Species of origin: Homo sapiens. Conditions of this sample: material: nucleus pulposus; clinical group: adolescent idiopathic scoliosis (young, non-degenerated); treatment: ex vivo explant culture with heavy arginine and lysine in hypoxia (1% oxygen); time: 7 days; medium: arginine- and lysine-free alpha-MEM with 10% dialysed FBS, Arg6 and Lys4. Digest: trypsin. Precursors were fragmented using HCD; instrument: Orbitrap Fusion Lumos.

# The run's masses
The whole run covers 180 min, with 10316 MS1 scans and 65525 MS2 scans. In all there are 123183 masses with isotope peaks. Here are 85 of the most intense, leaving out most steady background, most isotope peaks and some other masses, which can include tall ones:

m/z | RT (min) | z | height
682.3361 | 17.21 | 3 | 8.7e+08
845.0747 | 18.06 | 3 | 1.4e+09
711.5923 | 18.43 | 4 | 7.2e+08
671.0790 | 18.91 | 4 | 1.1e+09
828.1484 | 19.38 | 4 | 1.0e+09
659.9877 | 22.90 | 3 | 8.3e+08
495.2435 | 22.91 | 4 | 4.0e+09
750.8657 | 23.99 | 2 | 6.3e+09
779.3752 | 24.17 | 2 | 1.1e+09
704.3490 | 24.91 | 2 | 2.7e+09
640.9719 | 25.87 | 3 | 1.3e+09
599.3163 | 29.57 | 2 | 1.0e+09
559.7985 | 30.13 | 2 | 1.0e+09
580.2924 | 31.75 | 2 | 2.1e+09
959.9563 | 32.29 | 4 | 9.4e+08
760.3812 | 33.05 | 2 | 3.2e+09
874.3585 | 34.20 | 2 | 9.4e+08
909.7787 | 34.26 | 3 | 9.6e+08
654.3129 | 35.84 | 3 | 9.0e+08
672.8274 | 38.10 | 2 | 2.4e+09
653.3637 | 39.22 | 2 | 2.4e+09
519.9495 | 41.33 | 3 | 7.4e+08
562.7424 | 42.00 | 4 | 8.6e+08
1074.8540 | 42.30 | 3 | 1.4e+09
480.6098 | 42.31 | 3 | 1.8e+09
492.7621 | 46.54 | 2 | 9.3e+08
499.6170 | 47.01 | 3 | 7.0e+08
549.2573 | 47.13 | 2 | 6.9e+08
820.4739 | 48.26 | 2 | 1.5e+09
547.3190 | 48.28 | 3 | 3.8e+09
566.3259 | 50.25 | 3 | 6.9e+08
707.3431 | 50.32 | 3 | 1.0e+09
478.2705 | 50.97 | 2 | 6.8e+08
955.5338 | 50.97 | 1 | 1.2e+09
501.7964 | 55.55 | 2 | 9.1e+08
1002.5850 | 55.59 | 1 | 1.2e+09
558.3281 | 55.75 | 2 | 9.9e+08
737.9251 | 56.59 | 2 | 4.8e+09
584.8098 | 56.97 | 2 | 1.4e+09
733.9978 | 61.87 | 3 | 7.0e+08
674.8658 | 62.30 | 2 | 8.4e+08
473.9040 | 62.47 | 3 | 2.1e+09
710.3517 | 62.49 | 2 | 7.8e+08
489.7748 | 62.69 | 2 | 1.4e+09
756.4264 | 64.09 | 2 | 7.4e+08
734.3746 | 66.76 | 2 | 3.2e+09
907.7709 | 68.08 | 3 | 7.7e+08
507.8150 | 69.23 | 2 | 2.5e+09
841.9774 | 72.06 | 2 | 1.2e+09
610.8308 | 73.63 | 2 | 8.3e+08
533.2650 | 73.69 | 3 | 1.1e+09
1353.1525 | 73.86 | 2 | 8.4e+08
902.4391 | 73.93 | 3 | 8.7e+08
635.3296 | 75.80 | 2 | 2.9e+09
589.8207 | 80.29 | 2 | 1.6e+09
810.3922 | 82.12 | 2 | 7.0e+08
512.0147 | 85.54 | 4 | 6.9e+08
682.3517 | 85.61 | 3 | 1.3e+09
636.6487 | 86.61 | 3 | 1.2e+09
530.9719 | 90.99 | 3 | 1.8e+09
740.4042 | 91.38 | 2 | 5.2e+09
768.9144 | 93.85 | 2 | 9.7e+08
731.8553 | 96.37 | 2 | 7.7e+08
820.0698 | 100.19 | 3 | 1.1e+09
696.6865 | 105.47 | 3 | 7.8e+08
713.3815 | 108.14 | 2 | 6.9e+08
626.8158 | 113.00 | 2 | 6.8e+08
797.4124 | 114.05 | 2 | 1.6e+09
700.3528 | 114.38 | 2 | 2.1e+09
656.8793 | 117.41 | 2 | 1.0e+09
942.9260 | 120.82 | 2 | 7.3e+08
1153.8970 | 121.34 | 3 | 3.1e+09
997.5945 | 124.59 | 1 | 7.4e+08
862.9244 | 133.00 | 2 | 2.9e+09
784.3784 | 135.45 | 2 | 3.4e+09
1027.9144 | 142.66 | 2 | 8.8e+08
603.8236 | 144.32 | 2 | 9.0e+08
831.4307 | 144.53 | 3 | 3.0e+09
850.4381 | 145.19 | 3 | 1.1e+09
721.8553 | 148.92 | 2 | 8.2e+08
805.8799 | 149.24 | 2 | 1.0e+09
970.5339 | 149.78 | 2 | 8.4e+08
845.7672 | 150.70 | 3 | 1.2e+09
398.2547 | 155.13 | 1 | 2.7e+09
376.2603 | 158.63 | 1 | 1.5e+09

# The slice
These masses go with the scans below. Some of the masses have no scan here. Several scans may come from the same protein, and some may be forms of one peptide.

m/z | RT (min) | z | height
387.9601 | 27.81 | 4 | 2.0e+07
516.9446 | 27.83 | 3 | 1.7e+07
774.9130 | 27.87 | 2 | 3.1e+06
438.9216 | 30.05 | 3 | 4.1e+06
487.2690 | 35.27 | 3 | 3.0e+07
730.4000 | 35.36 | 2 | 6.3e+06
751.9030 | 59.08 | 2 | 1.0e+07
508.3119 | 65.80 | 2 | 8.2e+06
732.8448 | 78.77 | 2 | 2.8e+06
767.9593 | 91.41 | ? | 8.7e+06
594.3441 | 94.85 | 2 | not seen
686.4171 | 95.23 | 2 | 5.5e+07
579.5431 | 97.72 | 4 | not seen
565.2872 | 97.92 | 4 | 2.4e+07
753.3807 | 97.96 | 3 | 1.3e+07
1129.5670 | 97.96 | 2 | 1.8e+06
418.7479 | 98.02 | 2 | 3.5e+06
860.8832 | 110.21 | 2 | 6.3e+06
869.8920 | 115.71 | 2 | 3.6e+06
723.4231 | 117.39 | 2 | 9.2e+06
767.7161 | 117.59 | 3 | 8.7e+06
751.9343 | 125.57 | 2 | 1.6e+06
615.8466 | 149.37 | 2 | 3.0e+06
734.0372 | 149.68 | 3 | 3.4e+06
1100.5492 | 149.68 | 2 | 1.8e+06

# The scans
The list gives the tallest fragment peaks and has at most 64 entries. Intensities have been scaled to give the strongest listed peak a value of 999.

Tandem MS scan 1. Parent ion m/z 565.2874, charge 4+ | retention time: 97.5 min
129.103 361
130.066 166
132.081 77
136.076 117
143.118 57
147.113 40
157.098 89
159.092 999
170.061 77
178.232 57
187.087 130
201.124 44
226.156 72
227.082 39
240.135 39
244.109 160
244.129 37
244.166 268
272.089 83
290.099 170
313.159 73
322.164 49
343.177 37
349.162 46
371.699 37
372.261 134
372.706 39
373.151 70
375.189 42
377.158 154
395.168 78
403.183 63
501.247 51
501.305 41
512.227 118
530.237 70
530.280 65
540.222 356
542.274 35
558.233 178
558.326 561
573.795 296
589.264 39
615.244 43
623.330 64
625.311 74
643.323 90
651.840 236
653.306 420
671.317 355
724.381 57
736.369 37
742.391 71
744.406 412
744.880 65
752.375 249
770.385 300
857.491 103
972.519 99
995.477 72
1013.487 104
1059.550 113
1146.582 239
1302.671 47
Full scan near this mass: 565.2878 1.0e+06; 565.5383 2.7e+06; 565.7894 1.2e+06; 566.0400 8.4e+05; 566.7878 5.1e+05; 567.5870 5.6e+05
Fragment assignments: 147.11 [y1], 244.17 [y2], 372.26 [y3], 501.31 [y4], 558.33 [y5], 744.41 [y6], 372.71 [y6(2+)], 857.49 [y7], 972.52 [y8], 1059.55 [y9], 530.28 [y9(2+)], 1146.58 [y10], 573.80 [y10(2+)], 623.33 [y11(2+)], 1302.67 [y12], 651.84 [y12(2+)], 744.88 [y13(2+)], 395.17 [b4], 558.23 [b5], 671.32 [b6], 770.39 [b7], 1013.49 [b9], 129.10 [y1-H2O], 226.16 [y2-H2O], 643.32 [y12-NH3(2+)], 736.37 [y13-NH3(2+)], 377.16 [b4-H2O], 540.22 [b5-H2O], 653.31 [b6-H2O], 752.38 [b7-H2O], 995.48 [b9-H2O], 530.24 [a5], 742.39 [a7], 157.10 [internal GV], 244.11 [internal WG], 244.13 [internal GVS], 272.09 [internal SSD-H2O], 290.10 [internal SSD], 343.18 [internal VWG], 373.15 [internal WGE], 403.18 [internal SSDL], 501.25 [internal WGEK], 136.08 [imm(Y)], 159.09 [imm(W)]
Possible sequences:
1. EGAHYLVWGVSSDLWGEKPK (confident)
Source protein: Complement C3 (C3, Q2UVX4, Bos taurus), a common contaminant

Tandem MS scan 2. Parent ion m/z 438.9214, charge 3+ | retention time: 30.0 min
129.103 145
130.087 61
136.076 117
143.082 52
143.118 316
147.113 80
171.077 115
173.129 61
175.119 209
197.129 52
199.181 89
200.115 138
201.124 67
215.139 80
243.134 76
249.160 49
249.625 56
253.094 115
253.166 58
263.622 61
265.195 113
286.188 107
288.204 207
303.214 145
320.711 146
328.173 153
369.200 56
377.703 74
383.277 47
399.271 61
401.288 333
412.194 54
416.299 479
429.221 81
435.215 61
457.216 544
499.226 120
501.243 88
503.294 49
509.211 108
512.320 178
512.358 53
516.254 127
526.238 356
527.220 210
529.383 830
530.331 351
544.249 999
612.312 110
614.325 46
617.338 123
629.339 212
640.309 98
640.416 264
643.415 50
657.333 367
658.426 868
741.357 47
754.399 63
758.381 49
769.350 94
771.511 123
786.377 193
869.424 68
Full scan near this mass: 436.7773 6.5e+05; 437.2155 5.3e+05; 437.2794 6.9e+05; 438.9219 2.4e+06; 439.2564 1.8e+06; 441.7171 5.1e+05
Fragment assignments: 147.11 [y1], 303.21 [y2], 416.30 [y3], 529.38 [y4], 265.20 [y4(2+)], 658.43 [y5], 771.51 [y6], 200.12 [b1], 328.17 [b2], 457.22 [b3], 544.25 [b4], 657.33 [b5], 786.38 [b6], 129.10 [y1-H2O], 130.09 [y1-NH3], 286.19 [y2-NH3], 399.27 [y3-NH3], 512.36 [y4-NH3], 640.42 [y5-H2O], 320.71 [y5-H2O(2+)], 526.24 [b4-H2O], 527.22 [b4-NH3], 263.62 [b4-H2O(2+)], 640.31 [b5-NH3], 769.35 [b6-NH3], 429.22 [a3], 516.25 [a4], 629.34 [a5], 758.38 [a6], 173.13 [internal SL-CO], 201.12 [internal SL], 215.14 [internal LE-CO], 243.13 [internal LE], 383.28 [internal LIR], 512.32 [internal ELIR]
Possible sequences:
1. (carb)-RQESLELIRK (fairly confident)
Source protein: Complement C3 (C3, Q2UVX4, Bos taurus), a common contaminant

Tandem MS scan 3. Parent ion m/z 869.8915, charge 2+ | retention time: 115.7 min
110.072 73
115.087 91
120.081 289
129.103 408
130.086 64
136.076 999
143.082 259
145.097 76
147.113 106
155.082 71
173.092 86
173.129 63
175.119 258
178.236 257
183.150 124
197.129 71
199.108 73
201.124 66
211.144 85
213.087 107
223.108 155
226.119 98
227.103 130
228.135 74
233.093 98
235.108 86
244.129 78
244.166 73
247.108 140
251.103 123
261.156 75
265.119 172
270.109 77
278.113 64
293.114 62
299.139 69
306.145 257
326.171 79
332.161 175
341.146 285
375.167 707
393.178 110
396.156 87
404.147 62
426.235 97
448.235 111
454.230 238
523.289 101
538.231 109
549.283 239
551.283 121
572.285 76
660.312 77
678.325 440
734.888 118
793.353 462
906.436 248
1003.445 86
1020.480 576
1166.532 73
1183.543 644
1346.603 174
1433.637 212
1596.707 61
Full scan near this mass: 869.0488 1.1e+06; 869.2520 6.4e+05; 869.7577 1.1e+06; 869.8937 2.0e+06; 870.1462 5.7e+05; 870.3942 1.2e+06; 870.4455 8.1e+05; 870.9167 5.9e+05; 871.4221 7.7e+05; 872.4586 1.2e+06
Fragment assignments: 175.12 [y1], 448.24 [y3], 549.28 [y4], 678.33 [y5], 793.35 [y6], 906.44 [y7], 1020.48 [y8], 1183.54 [y9], 1346.60 [y10], 1433.64 [y11], 1596.71 [y12], 143.08 [b1], 306.15 [b2], 393.18 [b3], 660.31 [y5-H2O], 1003.45 [y8-NH3], 375.17 [b3-H2O], 538.23 [b4-H2O], 115.09 [a1], 223.11 [internal YS-CO], 228.14 [internal NL], 233.09 [internal YS-H2O], 251.10 [internal YS], 278.11 [internal YN], 136.08 [imm(Y)]
Possible sequences:
1. (carb)-VYSYYNLDETC(cam)IR (fairly confident)
Source protein: Complement C3 (C3, Q2UVX4, Bos taurus), a common contaminant

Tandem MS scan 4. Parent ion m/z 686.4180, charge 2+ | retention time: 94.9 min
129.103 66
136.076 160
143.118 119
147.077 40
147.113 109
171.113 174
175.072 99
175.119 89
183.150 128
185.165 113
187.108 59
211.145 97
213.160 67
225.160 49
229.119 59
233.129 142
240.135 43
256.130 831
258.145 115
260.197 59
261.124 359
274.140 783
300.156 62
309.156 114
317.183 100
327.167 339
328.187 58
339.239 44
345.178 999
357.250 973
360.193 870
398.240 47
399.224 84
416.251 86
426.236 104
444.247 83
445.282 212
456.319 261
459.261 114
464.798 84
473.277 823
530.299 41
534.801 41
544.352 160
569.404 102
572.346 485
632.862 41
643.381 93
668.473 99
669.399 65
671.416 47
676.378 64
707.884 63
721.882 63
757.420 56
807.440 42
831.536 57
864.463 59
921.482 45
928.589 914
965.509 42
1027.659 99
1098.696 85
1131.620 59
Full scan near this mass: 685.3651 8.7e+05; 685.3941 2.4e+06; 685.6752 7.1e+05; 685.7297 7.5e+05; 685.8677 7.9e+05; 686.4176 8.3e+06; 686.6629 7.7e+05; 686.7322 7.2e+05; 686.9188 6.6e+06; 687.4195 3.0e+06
Fragment assignments: 147.11 [y1], 260.20 [y2], 357.25 [y3], 456.32 [y4], 569.40 [y5], 668.47 [y6], 831.54 [y7], 928.59 [y8], 464.80 [y8(2+)], 1027.66 [y9], 1098.70 [y10], 175.07 [b2], 274.14 [b3], 345.18 [b4], 444.25 [b5], 129.10 [y1-H2O], 339.24 [y3-H2O], 256.13 [b3-H2O], 327.17 [b4-H2O], 426.24 [b5-H2O], 147.08 [a2], 317.18 [a4], 416.25 [a5], 143.12 [internal VA-CO], 171.11 [internal VA], 183.15 [internal PL-CO], 185.17 [internal VI-CO], 187.11 [internal SV], 211.15 [internal PL], 213.16 [internal VI], 233.13 [internal PY-CO], 240.14 [internal SVA-H2O], 258.15 [internal SVA], 261.12 [internal PY], 360.19 [internal VPY], 459.26 [internal VPYV], 473.28 [internal PYVI], 572.35 [internal PYVIV], 669.40 [internal PYVIVP], 136.08 [imm(Y)]
Possible sequences:
1. SSVAVPYVIVPLK (confident)
Source protein: Complement C3 (C3, Q2UVX4, Bos taurus), a common contaminant

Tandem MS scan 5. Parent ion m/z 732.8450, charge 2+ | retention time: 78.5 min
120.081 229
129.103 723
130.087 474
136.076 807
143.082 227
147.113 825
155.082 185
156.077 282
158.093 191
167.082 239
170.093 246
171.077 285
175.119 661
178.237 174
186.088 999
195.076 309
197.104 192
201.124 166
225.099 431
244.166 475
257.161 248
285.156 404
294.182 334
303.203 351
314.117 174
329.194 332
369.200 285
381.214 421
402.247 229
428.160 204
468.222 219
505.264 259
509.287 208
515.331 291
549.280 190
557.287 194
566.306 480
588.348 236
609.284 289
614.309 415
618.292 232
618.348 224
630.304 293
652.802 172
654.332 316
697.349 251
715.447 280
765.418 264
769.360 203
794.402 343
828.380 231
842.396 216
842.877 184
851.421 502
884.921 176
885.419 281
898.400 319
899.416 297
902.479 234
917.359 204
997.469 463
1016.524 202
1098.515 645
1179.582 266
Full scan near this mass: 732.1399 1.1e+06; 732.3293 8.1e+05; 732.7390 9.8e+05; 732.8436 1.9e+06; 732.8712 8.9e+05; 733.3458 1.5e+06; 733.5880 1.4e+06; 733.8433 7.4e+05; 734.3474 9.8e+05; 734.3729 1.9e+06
Fragment assignments: 147.11 [y1], 294.18 [y2], 381.21 [y3], 654.33 [y5], 769.36 [y6], 898.40 [y7], 997.47 [y8], 1098.52 [y9], 618.29 [y10(2+)], 143.08 [b1], 468.22 [b4], 129.10 [y1-H2O], 130.09 [y1-NH3], 609.28 [y10-H2O(2+)], 652.80 [y11-H2O(2+)], 549.28 [b5-H2O], 120.08 [imm(F)]
Possible sequences:
1. (carb)-VSHTVEDC(cam)LSFK (fairly confident)
Source protein: Complement C3 (C3, Q2UVX4, Bos taurus), a common contaminant

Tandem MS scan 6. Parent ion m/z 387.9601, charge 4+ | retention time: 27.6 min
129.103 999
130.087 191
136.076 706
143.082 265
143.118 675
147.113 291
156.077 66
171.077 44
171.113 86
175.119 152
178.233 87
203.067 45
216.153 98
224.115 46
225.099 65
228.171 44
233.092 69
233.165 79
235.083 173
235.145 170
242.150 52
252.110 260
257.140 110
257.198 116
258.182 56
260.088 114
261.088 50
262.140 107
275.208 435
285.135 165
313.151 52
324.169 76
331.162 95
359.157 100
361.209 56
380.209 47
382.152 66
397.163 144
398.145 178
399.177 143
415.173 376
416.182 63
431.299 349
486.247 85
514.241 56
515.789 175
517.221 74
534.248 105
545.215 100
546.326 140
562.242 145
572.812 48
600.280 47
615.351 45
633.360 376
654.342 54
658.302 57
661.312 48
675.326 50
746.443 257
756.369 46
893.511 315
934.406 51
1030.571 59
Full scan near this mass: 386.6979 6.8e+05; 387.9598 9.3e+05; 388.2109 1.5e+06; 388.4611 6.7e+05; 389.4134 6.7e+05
Fragment assignments: 147.11 [y1], 275.21 [y2], 431.30 [y4], 216.15 [y4(2+)], 546.33 [y5], 633.36 [y6], 746.44 [y7], 893.51 [y8], 1030.57 [y9], 515.79 [y9(2+)], 572.81 [y10(2+)], 654.34 [y11(2+)], 143.08 [b2], 242.15 [b3], 129.10 [y1-H2O], 130.09 [y1-NH3], 257.20 [y2-H2O], 258.18 [y2-NH3], 615.35 [y6-H2O], 260.09 [internal SDG], 359.16 [internal SDGV], 399.18 [internal NHF], 415.17 [internal YNH], 514.24 [internal VYNH], 562.24 [internal YNHF], 136.08 [imm(Y)]
Possible sequences:
1. AAVYNHFISDGVKK (confident)
Source protein: Complement C3 (C3, Q2UVX4, Bos taurus), a common contaminant

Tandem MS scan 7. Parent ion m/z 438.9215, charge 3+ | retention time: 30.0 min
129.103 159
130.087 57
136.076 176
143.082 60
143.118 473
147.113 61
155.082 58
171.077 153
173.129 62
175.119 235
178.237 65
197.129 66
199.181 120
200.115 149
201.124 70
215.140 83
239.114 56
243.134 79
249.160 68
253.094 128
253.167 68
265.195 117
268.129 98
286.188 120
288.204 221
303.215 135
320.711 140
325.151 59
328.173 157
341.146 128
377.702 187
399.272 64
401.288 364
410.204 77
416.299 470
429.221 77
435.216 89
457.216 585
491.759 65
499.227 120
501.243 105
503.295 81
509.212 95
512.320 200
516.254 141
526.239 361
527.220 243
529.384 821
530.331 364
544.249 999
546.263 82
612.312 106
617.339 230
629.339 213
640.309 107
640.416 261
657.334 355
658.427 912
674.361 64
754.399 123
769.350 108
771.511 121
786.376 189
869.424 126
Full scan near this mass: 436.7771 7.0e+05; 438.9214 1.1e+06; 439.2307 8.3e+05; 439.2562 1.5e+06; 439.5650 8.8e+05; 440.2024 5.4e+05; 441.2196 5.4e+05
The same precursor as scan 2 and at about the same time. The peaks in common include that scan's b6, y1, y2, y3, y4, y4(2+), y5 and y6.
Fragment assignments: 147.11 [y1], 303.22 [y2], 416.30 [y3], 529.38 [y4], 265.20 [y4(2+)], 658.43 [y5], 771.51 [y6], 200.12 [b1], 328.17 [b2], 457.22 [b3], 544.25 [b4], 657.33 [b5], 786.38 [b6], 129.10 [y1-H2O], 130.09 [y1-NH3], 286.19 [y2-NH3], 399.27 [y3-NH3], 640.42 [y5-H2O], 320.71 [y5-H2O(2+)], 526.24 [b4-H2O], 527.22 [b4-NH3], 640.31 [b5-NH3], 769.35 [b6-NH3], 429.22 [a3], 516.25 [a4], 629.34 [a5], 173.13 [internal SL-CO], 201.12 [internal SL], 215.14 [internal LE-CO], 243.13 [internal LE], 512.32 [internal ELIR]
Possible sequences:
1. (carb)-RQESLELIRK (fairly confident)
Source protein: Complement C3 (C3, Q2UVX4, Bos taurus), a common contaminant

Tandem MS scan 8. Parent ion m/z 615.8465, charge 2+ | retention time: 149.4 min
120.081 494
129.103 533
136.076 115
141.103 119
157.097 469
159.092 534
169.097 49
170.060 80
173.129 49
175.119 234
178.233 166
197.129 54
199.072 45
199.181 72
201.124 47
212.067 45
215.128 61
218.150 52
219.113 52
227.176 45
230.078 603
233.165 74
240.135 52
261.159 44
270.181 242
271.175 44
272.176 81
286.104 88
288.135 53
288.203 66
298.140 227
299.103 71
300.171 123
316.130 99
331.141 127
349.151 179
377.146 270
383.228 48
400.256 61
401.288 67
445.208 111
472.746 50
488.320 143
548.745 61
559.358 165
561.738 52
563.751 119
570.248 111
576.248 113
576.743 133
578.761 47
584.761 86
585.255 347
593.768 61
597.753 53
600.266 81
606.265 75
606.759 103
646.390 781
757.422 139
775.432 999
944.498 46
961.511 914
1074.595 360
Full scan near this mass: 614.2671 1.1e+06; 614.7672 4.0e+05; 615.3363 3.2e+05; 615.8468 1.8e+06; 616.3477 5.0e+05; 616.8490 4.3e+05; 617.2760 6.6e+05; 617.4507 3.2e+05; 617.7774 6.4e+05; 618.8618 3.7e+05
Fragment assignments: 175.12 [y1], 288.20 [y2], 401.29 [y3], 488.32 [y4], 559.36 [y5], 646.39 [y6], 775.43 [y7], 961.51 [y8], 1074.60 [y9], 157.10 [b1], 270.18 [b2], 271.18 [y2-NH3], 757.42 [y7-H2O], 472.75 [y8-NH3(2+)], 129.10 [a1], 173.13 [internal SL-CO], 199.18 [internal LL-CO], 201.12 [internal SL], 227.18 [internal LL], 272.18 [internal LW-CO], 288.14 [internal WE-CO], 300.17 [internal LW], 316.13 [internal WE], 159.09 [imm(W)]
Possible sequences:
1. (carb)-ILWESASLLR (fairly confident)
Source protein: Complement C3 (C3, Q2UVX4, Bos taurus), a common contaminant

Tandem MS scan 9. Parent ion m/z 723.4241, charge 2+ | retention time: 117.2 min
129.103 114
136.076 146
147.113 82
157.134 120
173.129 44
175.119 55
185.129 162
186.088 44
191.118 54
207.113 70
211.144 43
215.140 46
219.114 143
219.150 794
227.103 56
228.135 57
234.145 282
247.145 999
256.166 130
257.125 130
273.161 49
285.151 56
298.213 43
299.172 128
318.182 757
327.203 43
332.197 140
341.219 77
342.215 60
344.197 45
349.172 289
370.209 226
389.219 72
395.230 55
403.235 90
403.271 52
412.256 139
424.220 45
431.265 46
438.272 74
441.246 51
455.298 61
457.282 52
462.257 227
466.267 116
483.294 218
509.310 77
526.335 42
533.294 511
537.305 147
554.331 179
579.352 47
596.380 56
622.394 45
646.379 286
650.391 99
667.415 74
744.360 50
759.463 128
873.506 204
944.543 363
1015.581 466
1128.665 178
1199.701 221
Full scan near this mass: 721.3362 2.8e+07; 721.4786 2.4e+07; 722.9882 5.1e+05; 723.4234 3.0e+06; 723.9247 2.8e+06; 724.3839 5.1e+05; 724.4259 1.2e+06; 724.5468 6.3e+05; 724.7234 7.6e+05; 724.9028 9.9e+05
Fragment assignments: 147.11 [y1], 234.15 [y2], 349.17 [y3], 462.26 [y4], 533.29 [y5], 646.38 [y6], 759.46 [y7], 873.51 [y8], 944.54 [y9], 1015.58 [y10], 1128.67 [y11], 1199.70 [y12], 247.15 [b2], 318.18 [b3], 431.27 [b4], 129.10 [y1-H2O], 219.15 [a2], 403.27 [a4], 157.13 [internal AL-CO], 185.13 [internal AL], 186.09 [internal AN], 191.12 [internal FA-CO], 219.11 [internal FA], 228.14 [internal NL], 256.17 [internal ALA], 257.13 [internal AAN], 298.21 [internal LIA], 299.17 [internal ANL], 327.20 [internal ALAA], 332.20 [internal FAL], 341.22 [internal NLI], 370.21 [internal LAAN], 403.24 [internal FALA], 412.26 [internal ANLI]
Possible sequences:
1. VFALAANLIAIDSK (confident)
Source protein: Complement C3 (C3, Q2UVX4, Bos taurus), a common contaminant

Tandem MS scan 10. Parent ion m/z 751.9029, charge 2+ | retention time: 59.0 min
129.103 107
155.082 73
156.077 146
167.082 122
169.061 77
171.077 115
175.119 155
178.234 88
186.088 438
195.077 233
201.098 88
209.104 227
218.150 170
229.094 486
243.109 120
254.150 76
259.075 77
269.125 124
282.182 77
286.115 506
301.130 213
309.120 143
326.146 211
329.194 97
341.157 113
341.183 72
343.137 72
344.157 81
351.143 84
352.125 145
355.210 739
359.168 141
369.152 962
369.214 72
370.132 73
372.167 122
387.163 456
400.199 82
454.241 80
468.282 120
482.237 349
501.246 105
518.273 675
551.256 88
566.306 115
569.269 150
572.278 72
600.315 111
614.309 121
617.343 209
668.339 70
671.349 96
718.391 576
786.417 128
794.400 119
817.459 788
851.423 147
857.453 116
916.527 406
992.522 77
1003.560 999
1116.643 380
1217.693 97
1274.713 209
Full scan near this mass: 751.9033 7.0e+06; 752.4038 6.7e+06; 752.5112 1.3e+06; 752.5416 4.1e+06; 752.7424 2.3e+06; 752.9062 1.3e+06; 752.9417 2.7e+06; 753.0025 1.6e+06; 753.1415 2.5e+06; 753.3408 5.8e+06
Fragment assignments: 218.15 [y2], 355.21 [y3], 518.27 [y4], 617.34 [y5], 718.39 [y6], 817.46 [y7], 916.53 [y8], 1003.56 [y9], 1116.64 [y10], 1217.69 [y11], 1274.71 [y12], 229.09 [b2], 286.12 [b3], 387.16 [b4], 129.10 [y1-H2O], 501.25 [y4-NH3], 600.32 [y5-NH3], 369.15 [b4-H2O], 482.24 [b5-H2O], 569.27 [b6-H2O], 668.34 [b7-H2O], 201.10 [a2], 359.17 [a4], 186.09 [internal QG], 209.10 [internal HA], 301.13 [internal YH], 372.17 [internal YHA], 400.20 [internal VYH]
Possible sequences:
1. (carb)-GQGTLSVVTVYHAK (fairly confident)
Source protein: Complement C3 (C3, Q2UVX4, Bos taurus), a common contaminant

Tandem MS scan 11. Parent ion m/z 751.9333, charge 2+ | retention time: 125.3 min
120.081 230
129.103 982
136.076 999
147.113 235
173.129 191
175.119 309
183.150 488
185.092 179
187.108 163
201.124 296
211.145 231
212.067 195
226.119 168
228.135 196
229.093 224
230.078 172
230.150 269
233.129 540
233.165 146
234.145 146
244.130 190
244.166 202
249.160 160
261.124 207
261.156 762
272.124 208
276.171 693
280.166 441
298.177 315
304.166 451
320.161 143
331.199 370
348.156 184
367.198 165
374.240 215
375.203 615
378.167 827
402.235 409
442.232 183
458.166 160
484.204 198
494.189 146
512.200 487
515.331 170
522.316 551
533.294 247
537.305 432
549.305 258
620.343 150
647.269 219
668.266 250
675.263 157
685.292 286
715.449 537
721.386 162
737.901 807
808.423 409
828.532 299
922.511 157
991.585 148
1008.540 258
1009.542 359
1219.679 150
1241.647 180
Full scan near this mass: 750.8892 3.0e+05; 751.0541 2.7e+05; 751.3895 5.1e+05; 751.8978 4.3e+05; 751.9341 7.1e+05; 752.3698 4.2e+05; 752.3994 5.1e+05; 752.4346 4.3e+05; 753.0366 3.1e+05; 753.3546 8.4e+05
Fragment assignments: 147.11 [y1], 234.15 [y2], 533.29 [y5], 304.17 [b2], 375.20 [b3], 129.10 [a1], 276.17 [a2], 120.08 [imm(F)]
Possible sequences:
1. (cam)-VFALAANLIAIDSK (tentative)
Source protein: Complement C3 (C3, Q2UVX4, Bos taurus), a common contaminant, if the peptide is right

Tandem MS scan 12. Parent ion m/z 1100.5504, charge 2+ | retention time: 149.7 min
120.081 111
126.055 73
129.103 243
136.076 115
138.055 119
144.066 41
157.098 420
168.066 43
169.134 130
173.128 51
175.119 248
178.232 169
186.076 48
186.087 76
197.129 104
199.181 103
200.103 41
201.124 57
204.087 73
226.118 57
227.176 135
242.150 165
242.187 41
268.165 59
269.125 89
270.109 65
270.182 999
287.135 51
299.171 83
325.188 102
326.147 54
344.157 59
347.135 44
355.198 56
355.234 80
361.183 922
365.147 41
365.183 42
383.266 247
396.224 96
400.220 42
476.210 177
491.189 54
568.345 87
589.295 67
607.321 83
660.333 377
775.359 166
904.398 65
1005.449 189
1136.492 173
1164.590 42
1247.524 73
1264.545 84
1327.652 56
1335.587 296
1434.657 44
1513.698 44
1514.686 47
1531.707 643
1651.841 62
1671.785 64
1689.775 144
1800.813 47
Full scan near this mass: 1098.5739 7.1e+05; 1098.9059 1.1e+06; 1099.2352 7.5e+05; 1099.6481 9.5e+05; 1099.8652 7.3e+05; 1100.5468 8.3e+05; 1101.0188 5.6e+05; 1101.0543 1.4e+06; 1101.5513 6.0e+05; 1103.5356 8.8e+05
Fragment assignments: 175.12 [y1], 361.18 [y3], 476.21 [y4], 589.30 [y5], 660.33 [y6], 775.36 [y7], 904.40 [y8], 1005.45 [y9], 1136.49 [y10], 1264.55 [y11], 1335.59 [y12], 1434.66 [y13], 1531.71 [y14], 1689.78 [y16], 157.10 [b1], 270.18 [b2], 383.27 [b3], 568.35 [b5], 287.14 [y2-NH3], 344.16 [y3-NH3], 1247.52 [y11-NH3], 1513.70 [y14-H2O], 1514.69 [y14-NH3], 1800.81 [y17-NH3], 129.10 [a1], 242.19 [a2], 169.13 [internal PV-CO], 186.09 [internal QG], 197.13 [internal PV], 199.18 [internal LL-CO], 200.10 [internal AQ], 227.18 [internal LL], 242.15 [internal LQ], 268.17 [internal PVA], 299.17 [internal LQG], 355.20 [internal GTPV], 355.23 [internal LLQ], 396.22 [internal PVAQ], 400.22 [internal LQGT]
Possible sequences:
1. (carb)-ILLQGTPVAQMTEDAIDGER (fairly confident)
Source protein: Complement C3 (C3, Q2UVX4, Bos taurus), a common contaminant

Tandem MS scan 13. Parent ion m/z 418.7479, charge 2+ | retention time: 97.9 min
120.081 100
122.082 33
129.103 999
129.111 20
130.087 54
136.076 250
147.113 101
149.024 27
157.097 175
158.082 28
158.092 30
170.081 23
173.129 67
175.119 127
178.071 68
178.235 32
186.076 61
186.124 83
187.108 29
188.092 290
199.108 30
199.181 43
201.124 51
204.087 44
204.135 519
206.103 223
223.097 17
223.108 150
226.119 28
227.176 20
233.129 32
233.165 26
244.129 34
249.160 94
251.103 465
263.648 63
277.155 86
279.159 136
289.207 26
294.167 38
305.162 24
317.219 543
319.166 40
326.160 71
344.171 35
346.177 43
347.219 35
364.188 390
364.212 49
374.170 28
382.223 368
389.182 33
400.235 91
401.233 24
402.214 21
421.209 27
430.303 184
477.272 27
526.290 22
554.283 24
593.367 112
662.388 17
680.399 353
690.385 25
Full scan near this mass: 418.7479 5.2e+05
Fragment assignments: 147.11 [y1], 204.14 [y2], 317.22 [y3], 430.30 [y4], 593.37 [y5], 680.40 [y6], 157.10 [b1], 244.13 [b2], 690.39 [b6], 130.09 [y1-NH3], 186.12 [y2-H2O], 187.11 [y2-NH3], 662.39 [y6-H2O], 226.12 [b2-H2O], 389.18 [b3-H2O], 129.10 [a1], 199.18 [internal II-CO], 223.11 [internal SY-CO], 227.18 [internal II], 249.16 [internal YI-CO], 251.10 [internal SY], 277.16 [internal YI], 346.18 [internal SYI-H2O], 364.19 [internal SYI], 477.27 [internal SYII], 136.08 [imm(Y)]
Possible sequences:
1. (carb)-ISYIIGK (leaning)
2. (carb)-LSYIIGK (doubtful)
Leucine and isoleucine cannot be told apart here.
Source protein: Complement C3 (C3, Q2UVX4, Bos taurus), a common contaminant

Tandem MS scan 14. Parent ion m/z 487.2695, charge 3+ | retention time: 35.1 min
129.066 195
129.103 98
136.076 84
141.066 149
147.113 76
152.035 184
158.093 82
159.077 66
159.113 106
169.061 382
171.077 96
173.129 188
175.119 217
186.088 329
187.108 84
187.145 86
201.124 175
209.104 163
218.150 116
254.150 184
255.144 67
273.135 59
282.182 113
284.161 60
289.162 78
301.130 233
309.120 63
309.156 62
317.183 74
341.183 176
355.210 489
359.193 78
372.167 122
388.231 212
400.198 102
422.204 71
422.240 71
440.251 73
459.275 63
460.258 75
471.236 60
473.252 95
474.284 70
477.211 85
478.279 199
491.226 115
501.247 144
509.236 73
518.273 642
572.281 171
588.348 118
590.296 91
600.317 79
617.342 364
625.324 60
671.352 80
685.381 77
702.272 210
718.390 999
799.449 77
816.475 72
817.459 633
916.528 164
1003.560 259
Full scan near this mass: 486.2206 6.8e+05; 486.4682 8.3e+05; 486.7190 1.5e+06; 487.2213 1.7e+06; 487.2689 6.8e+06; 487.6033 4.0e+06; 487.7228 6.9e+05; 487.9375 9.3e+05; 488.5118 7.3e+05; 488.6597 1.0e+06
Against scan 10, the neutral mass is about 43.00 Da lighter. The peaks in common include that scan's y2, y3, y4, y5, y6, y7, y8 and y9. Moved by the same mass: scan 10's b2 to 186.09.
Fragment assignments: 147.11 [y1], 218.15 [y2], 355.21 [y3], 518.27 [y4], 617.34 [y5], 718.39 [y6], 817.46 [y7], 916.53 [y8], 1003.56 [y9], 186.09 [b2], 129.10 [y1-H2O], 201.12 [y2-NH3], 501.25 [y4-NH3], 600.32 [y5-NH3], 799.45 [y7-H2O], 169.06 [b2-NH3], 158.09 [a2], 141.07 [internal GT-H2O], 159.08 [internal GT], 159.11 [internal SV-CO], 187.11 [internal SV], 209.10 [internal HA], 273.14 [internal YH-CO], 301.13 [internal YH], 359.19 [internal GTLS], 372.17 [internal YHA], 400.20 [internal VYH], 471.24 [internal VYHA], 136.08 [imm(Y)]
Possible sequences:
1. GQGTLSVVTVYHAK (confident)
Source protein: Complement C3 (C3, Q2UVX4, Bos taurus), a common contaminant

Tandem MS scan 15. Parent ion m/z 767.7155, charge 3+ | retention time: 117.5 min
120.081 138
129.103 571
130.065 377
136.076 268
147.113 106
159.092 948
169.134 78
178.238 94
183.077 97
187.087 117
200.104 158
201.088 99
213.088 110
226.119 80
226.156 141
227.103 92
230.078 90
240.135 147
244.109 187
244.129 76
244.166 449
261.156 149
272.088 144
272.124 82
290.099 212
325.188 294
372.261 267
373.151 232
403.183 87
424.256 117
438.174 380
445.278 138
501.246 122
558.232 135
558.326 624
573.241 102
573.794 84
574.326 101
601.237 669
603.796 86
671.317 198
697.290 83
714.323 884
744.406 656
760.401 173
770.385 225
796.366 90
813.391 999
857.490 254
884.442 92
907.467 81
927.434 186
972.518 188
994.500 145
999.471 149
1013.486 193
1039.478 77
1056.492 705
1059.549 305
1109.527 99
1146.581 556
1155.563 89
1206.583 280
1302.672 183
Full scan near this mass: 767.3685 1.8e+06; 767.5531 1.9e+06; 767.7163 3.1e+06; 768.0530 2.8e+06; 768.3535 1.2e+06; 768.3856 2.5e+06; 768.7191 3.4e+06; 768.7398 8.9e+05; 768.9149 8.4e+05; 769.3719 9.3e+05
Relative to scan 1, this peptide measures about 43.00 Da heavier. Shared peaks include scan 1's y5, y6, y7, y8, y9, y10, y10(2+) and y12. Shifted by that mass: scan 1's b4 to 438.17, b5 to 601.24, b6 to 714.32, b7 to 813.39, b9 to 1056.49.
Fragment assignments: 147.11 [y1], 244.17 [y2], 372.26 [y3], 558.33 [y5], 744.41 [y6], 857.49 [y7], 972.52 [y8], 1059.55 [y9], 1146.58 [y10], 573.79 [y10(2+)], 1302.67 [y12], 230.08 [b2], 438.17 [b4], 601.24 [b5], 714.32 [b6], 813.39 [b7], 999.47 [b8], 1056.49 [b9], 1155.56 [b10], 129.10 [y1-H2O], 226.16 [y2-H2O], 573.24 [a5], 226.12 [internal GVS-H2O], 244.11 [internal WG], 244.13 [internal GVS], 272.09 [internal SSD-H2O], 290.10 [internal SSD], 373.15 [internal WGE], 403.18 [internal SSDL], 501.25 [internal WGEK], 136.08 [imm(Y)], 159.09 [imm(W)]
Possible sequences:
1. (carb)-EGAHYLVWGVSSDLWGEKPK (fairly confident)
Source protein: Complement C3 (C3, Q2UVX4, Bos taurus), a common contaminant

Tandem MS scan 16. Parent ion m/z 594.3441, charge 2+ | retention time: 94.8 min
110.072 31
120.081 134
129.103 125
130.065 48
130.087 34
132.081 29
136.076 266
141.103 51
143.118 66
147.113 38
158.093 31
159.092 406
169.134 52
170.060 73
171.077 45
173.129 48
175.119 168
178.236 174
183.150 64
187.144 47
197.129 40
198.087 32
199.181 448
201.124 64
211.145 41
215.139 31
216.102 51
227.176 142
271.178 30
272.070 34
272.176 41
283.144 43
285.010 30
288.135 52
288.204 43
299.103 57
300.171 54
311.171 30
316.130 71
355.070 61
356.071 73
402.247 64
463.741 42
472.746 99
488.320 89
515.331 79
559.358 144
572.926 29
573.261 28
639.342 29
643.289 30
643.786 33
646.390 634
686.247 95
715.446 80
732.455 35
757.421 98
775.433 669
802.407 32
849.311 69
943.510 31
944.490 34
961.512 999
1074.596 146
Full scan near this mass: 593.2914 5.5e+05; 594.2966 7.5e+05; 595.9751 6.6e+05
Compared with scan 8, this peptide measures about 43.00 Da lighter. Recurring here: that scan's y1, y2, y4, y5, y6, y7, y8 and y9. Moved by the same mass: that scan's b2 to 227.18.
Fragment assignments: 175.12 [y1], 288.20 [y2], 488.32 [y4], 559.36 [y5], 646.39 [y6], 775.43 [y7], 961.51 [y8], 1074.60 [y9], 227.18 [b2], 158.09 [y1-NH3], 271.18 [y2-NH3], 757.42 [y7-H2O], 943.51 [y8-H2O], 944.49 [y8-NH3], 472.75 [y8-NH3(2+)], 199.18 [a2], 173.13 [internal SL-CO], 201.12 [internal SL], 272.18 [internal LW-CO], 288.14 [internal WE-CO], 300.17 [internal LW], 316.13 [internal WE], 159.09 [imm(W)]
Possible sequences:
1. ILWESASLLR (confident)
Source protein: Complement C3 (C3, Q2UVX4, Bos taurus), a common contaminant

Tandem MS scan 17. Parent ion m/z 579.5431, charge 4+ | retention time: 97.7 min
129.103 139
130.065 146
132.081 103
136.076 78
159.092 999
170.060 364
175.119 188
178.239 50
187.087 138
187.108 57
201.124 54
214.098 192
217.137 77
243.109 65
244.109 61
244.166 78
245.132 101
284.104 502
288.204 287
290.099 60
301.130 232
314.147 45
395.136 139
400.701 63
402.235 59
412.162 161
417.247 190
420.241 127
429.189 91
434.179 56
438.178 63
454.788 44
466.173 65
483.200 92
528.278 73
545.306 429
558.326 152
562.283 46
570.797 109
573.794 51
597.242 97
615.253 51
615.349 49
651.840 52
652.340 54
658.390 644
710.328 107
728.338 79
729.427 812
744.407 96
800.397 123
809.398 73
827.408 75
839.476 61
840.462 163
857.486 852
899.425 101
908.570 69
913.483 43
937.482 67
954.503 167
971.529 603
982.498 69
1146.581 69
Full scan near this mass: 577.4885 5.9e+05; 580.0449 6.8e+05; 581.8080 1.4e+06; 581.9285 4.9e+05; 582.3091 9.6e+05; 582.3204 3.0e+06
Fragment assignments: 244.17 [y2], 558.33 [y5], 744.41 [y6], 857.49 [y7], 1146.58 [y10], 573.79 [y10(2+)], 651.84 [y12(2+)], 615.25 [b5], 728.34 [b6], 827.41 [b7], 129.10 [y1-H2O], 839.48 [y7-H2O], 840.46 [y7-NH3], 420.24 [y7-H2O(2+)], 954.50 [y8-H2O], 434.18 [b4-H2O], 597.24 [b5-H2O], 710.33 [b6-H2O], 809.40 [b7-H2O], 290.10 [internal SSD], 429.19 [internal AH(cam)Y], 136.08 [imm(Y)], 159.09 [imm(W)], 652.34 [y12(2+) 13C]
Possible sequences:
1. EGAH(cam)YLVWGVSSDLWGEKPK (doubtful)
2. (cam)-EGAHYLVWGVSSDLWGEKPK (doubtful)
The peaks do not settle the modification site.
Source protein: Complement C3 (C3, Q2UVX4, Bos taurus), a common contaminant, if the peptide is right

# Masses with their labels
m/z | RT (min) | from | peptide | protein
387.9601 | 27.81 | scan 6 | AAVYNHFISDGVKK | C3 of Bos taurus, a contaminant
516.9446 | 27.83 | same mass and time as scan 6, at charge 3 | AAVYNHFISDGVKK | C3 of Bos taurus, a contaminant
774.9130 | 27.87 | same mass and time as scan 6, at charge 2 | AAVYNHFISDGVKK | C3 of Bos taurus, a contaminant
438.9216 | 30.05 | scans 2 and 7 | (carb)-RQESLELIRK | C3 of Bos taurus, a contaminant
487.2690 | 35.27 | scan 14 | GQGTLSVVTVYHAK | C3 of Bos taurus, a contaminant
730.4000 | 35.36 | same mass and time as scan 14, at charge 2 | GQGTLSVVTVYHAK | C3 of Bos taurus, a contaminant
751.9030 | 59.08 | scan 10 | (carb)-GQGTLSVVTVYHAK | C3 of Bos taurus, a contaminant
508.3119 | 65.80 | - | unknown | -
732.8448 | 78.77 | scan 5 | (carb)-VSHTVEDC(cam)LSFK | C3 of Bos taurus, a contaminant
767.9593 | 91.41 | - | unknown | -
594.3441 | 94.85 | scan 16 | ILWESASLLR | C3 of Bos taurus, a contaminant
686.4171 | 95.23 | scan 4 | SSVAVPYVIVPLK | C3 of Bos taurus, a contaminant
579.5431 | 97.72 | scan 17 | EGAH(cam)YLVWGVSSDLWGEKPK (only a guess) | C3 of Bos taurus, a contaminant, if the peptide is right
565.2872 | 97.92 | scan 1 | EGAHYLVWGVSSDLWGEKPK | C3 of Bos taurus, a contaminant
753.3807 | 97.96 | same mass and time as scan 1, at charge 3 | EGAHYLVWGVSSDLWGEKPK | C3 of Bos taurus, a contaminant
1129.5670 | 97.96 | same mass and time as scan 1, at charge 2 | EGAHYLVWGVSSDLWGEKPK | C3 of Bos taurus, a contaminant
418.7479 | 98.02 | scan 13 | (carb)-ISYIIGK (I or L uncertain) | C3 of Bos taurus, a contaminant
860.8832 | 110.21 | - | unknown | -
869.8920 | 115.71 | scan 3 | (carb)-VYSYYNLDETC(cam)IR | C3 of Bos taurus, a contaminant
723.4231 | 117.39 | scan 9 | VFALAANLIAIDSK | C3 of Bos taurus, a contaminant
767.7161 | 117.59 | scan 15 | (carb)-EGAHYLVWGVSSDLWGEKPK | C3 of Bos taurus, a contaminant
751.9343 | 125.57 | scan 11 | (cam)-VFALAANLIAIDSK (only a guess) | C3 of Bos taurus, a contaminant, if the peptide is right
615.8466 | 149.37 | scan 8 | (carb)-ILWESASLLR | C3 of Bos taurus, a contaminant
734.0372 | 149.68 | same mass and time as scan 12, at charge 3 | (carb)-ILLQGTPVAQMTEDAIDGER | C3 of Bos taurus, a contaminant
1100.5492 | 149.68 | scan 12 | (carb)-ILLQGTPVAQMTEDAIDGER | C3 of Bos taurus, a contaminant

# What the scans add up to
- Scans 1, 2, 3, 4, 5, 6, 7, 8, 9, 10, 12, 13, 14, 15 and 16: 11 peptides of Complement C3 (C3, Q2UVX4, Bos taurus), a common contaminant. These scans cover residues 891-903, 913-926, 979-998, 1041-1050, 1084-1097, 1310-1319, 1337-1350, 1449-1460, 1477-1489 and 1596-1622 of its 1661 residues. Scans 11 and 17 may belong here too.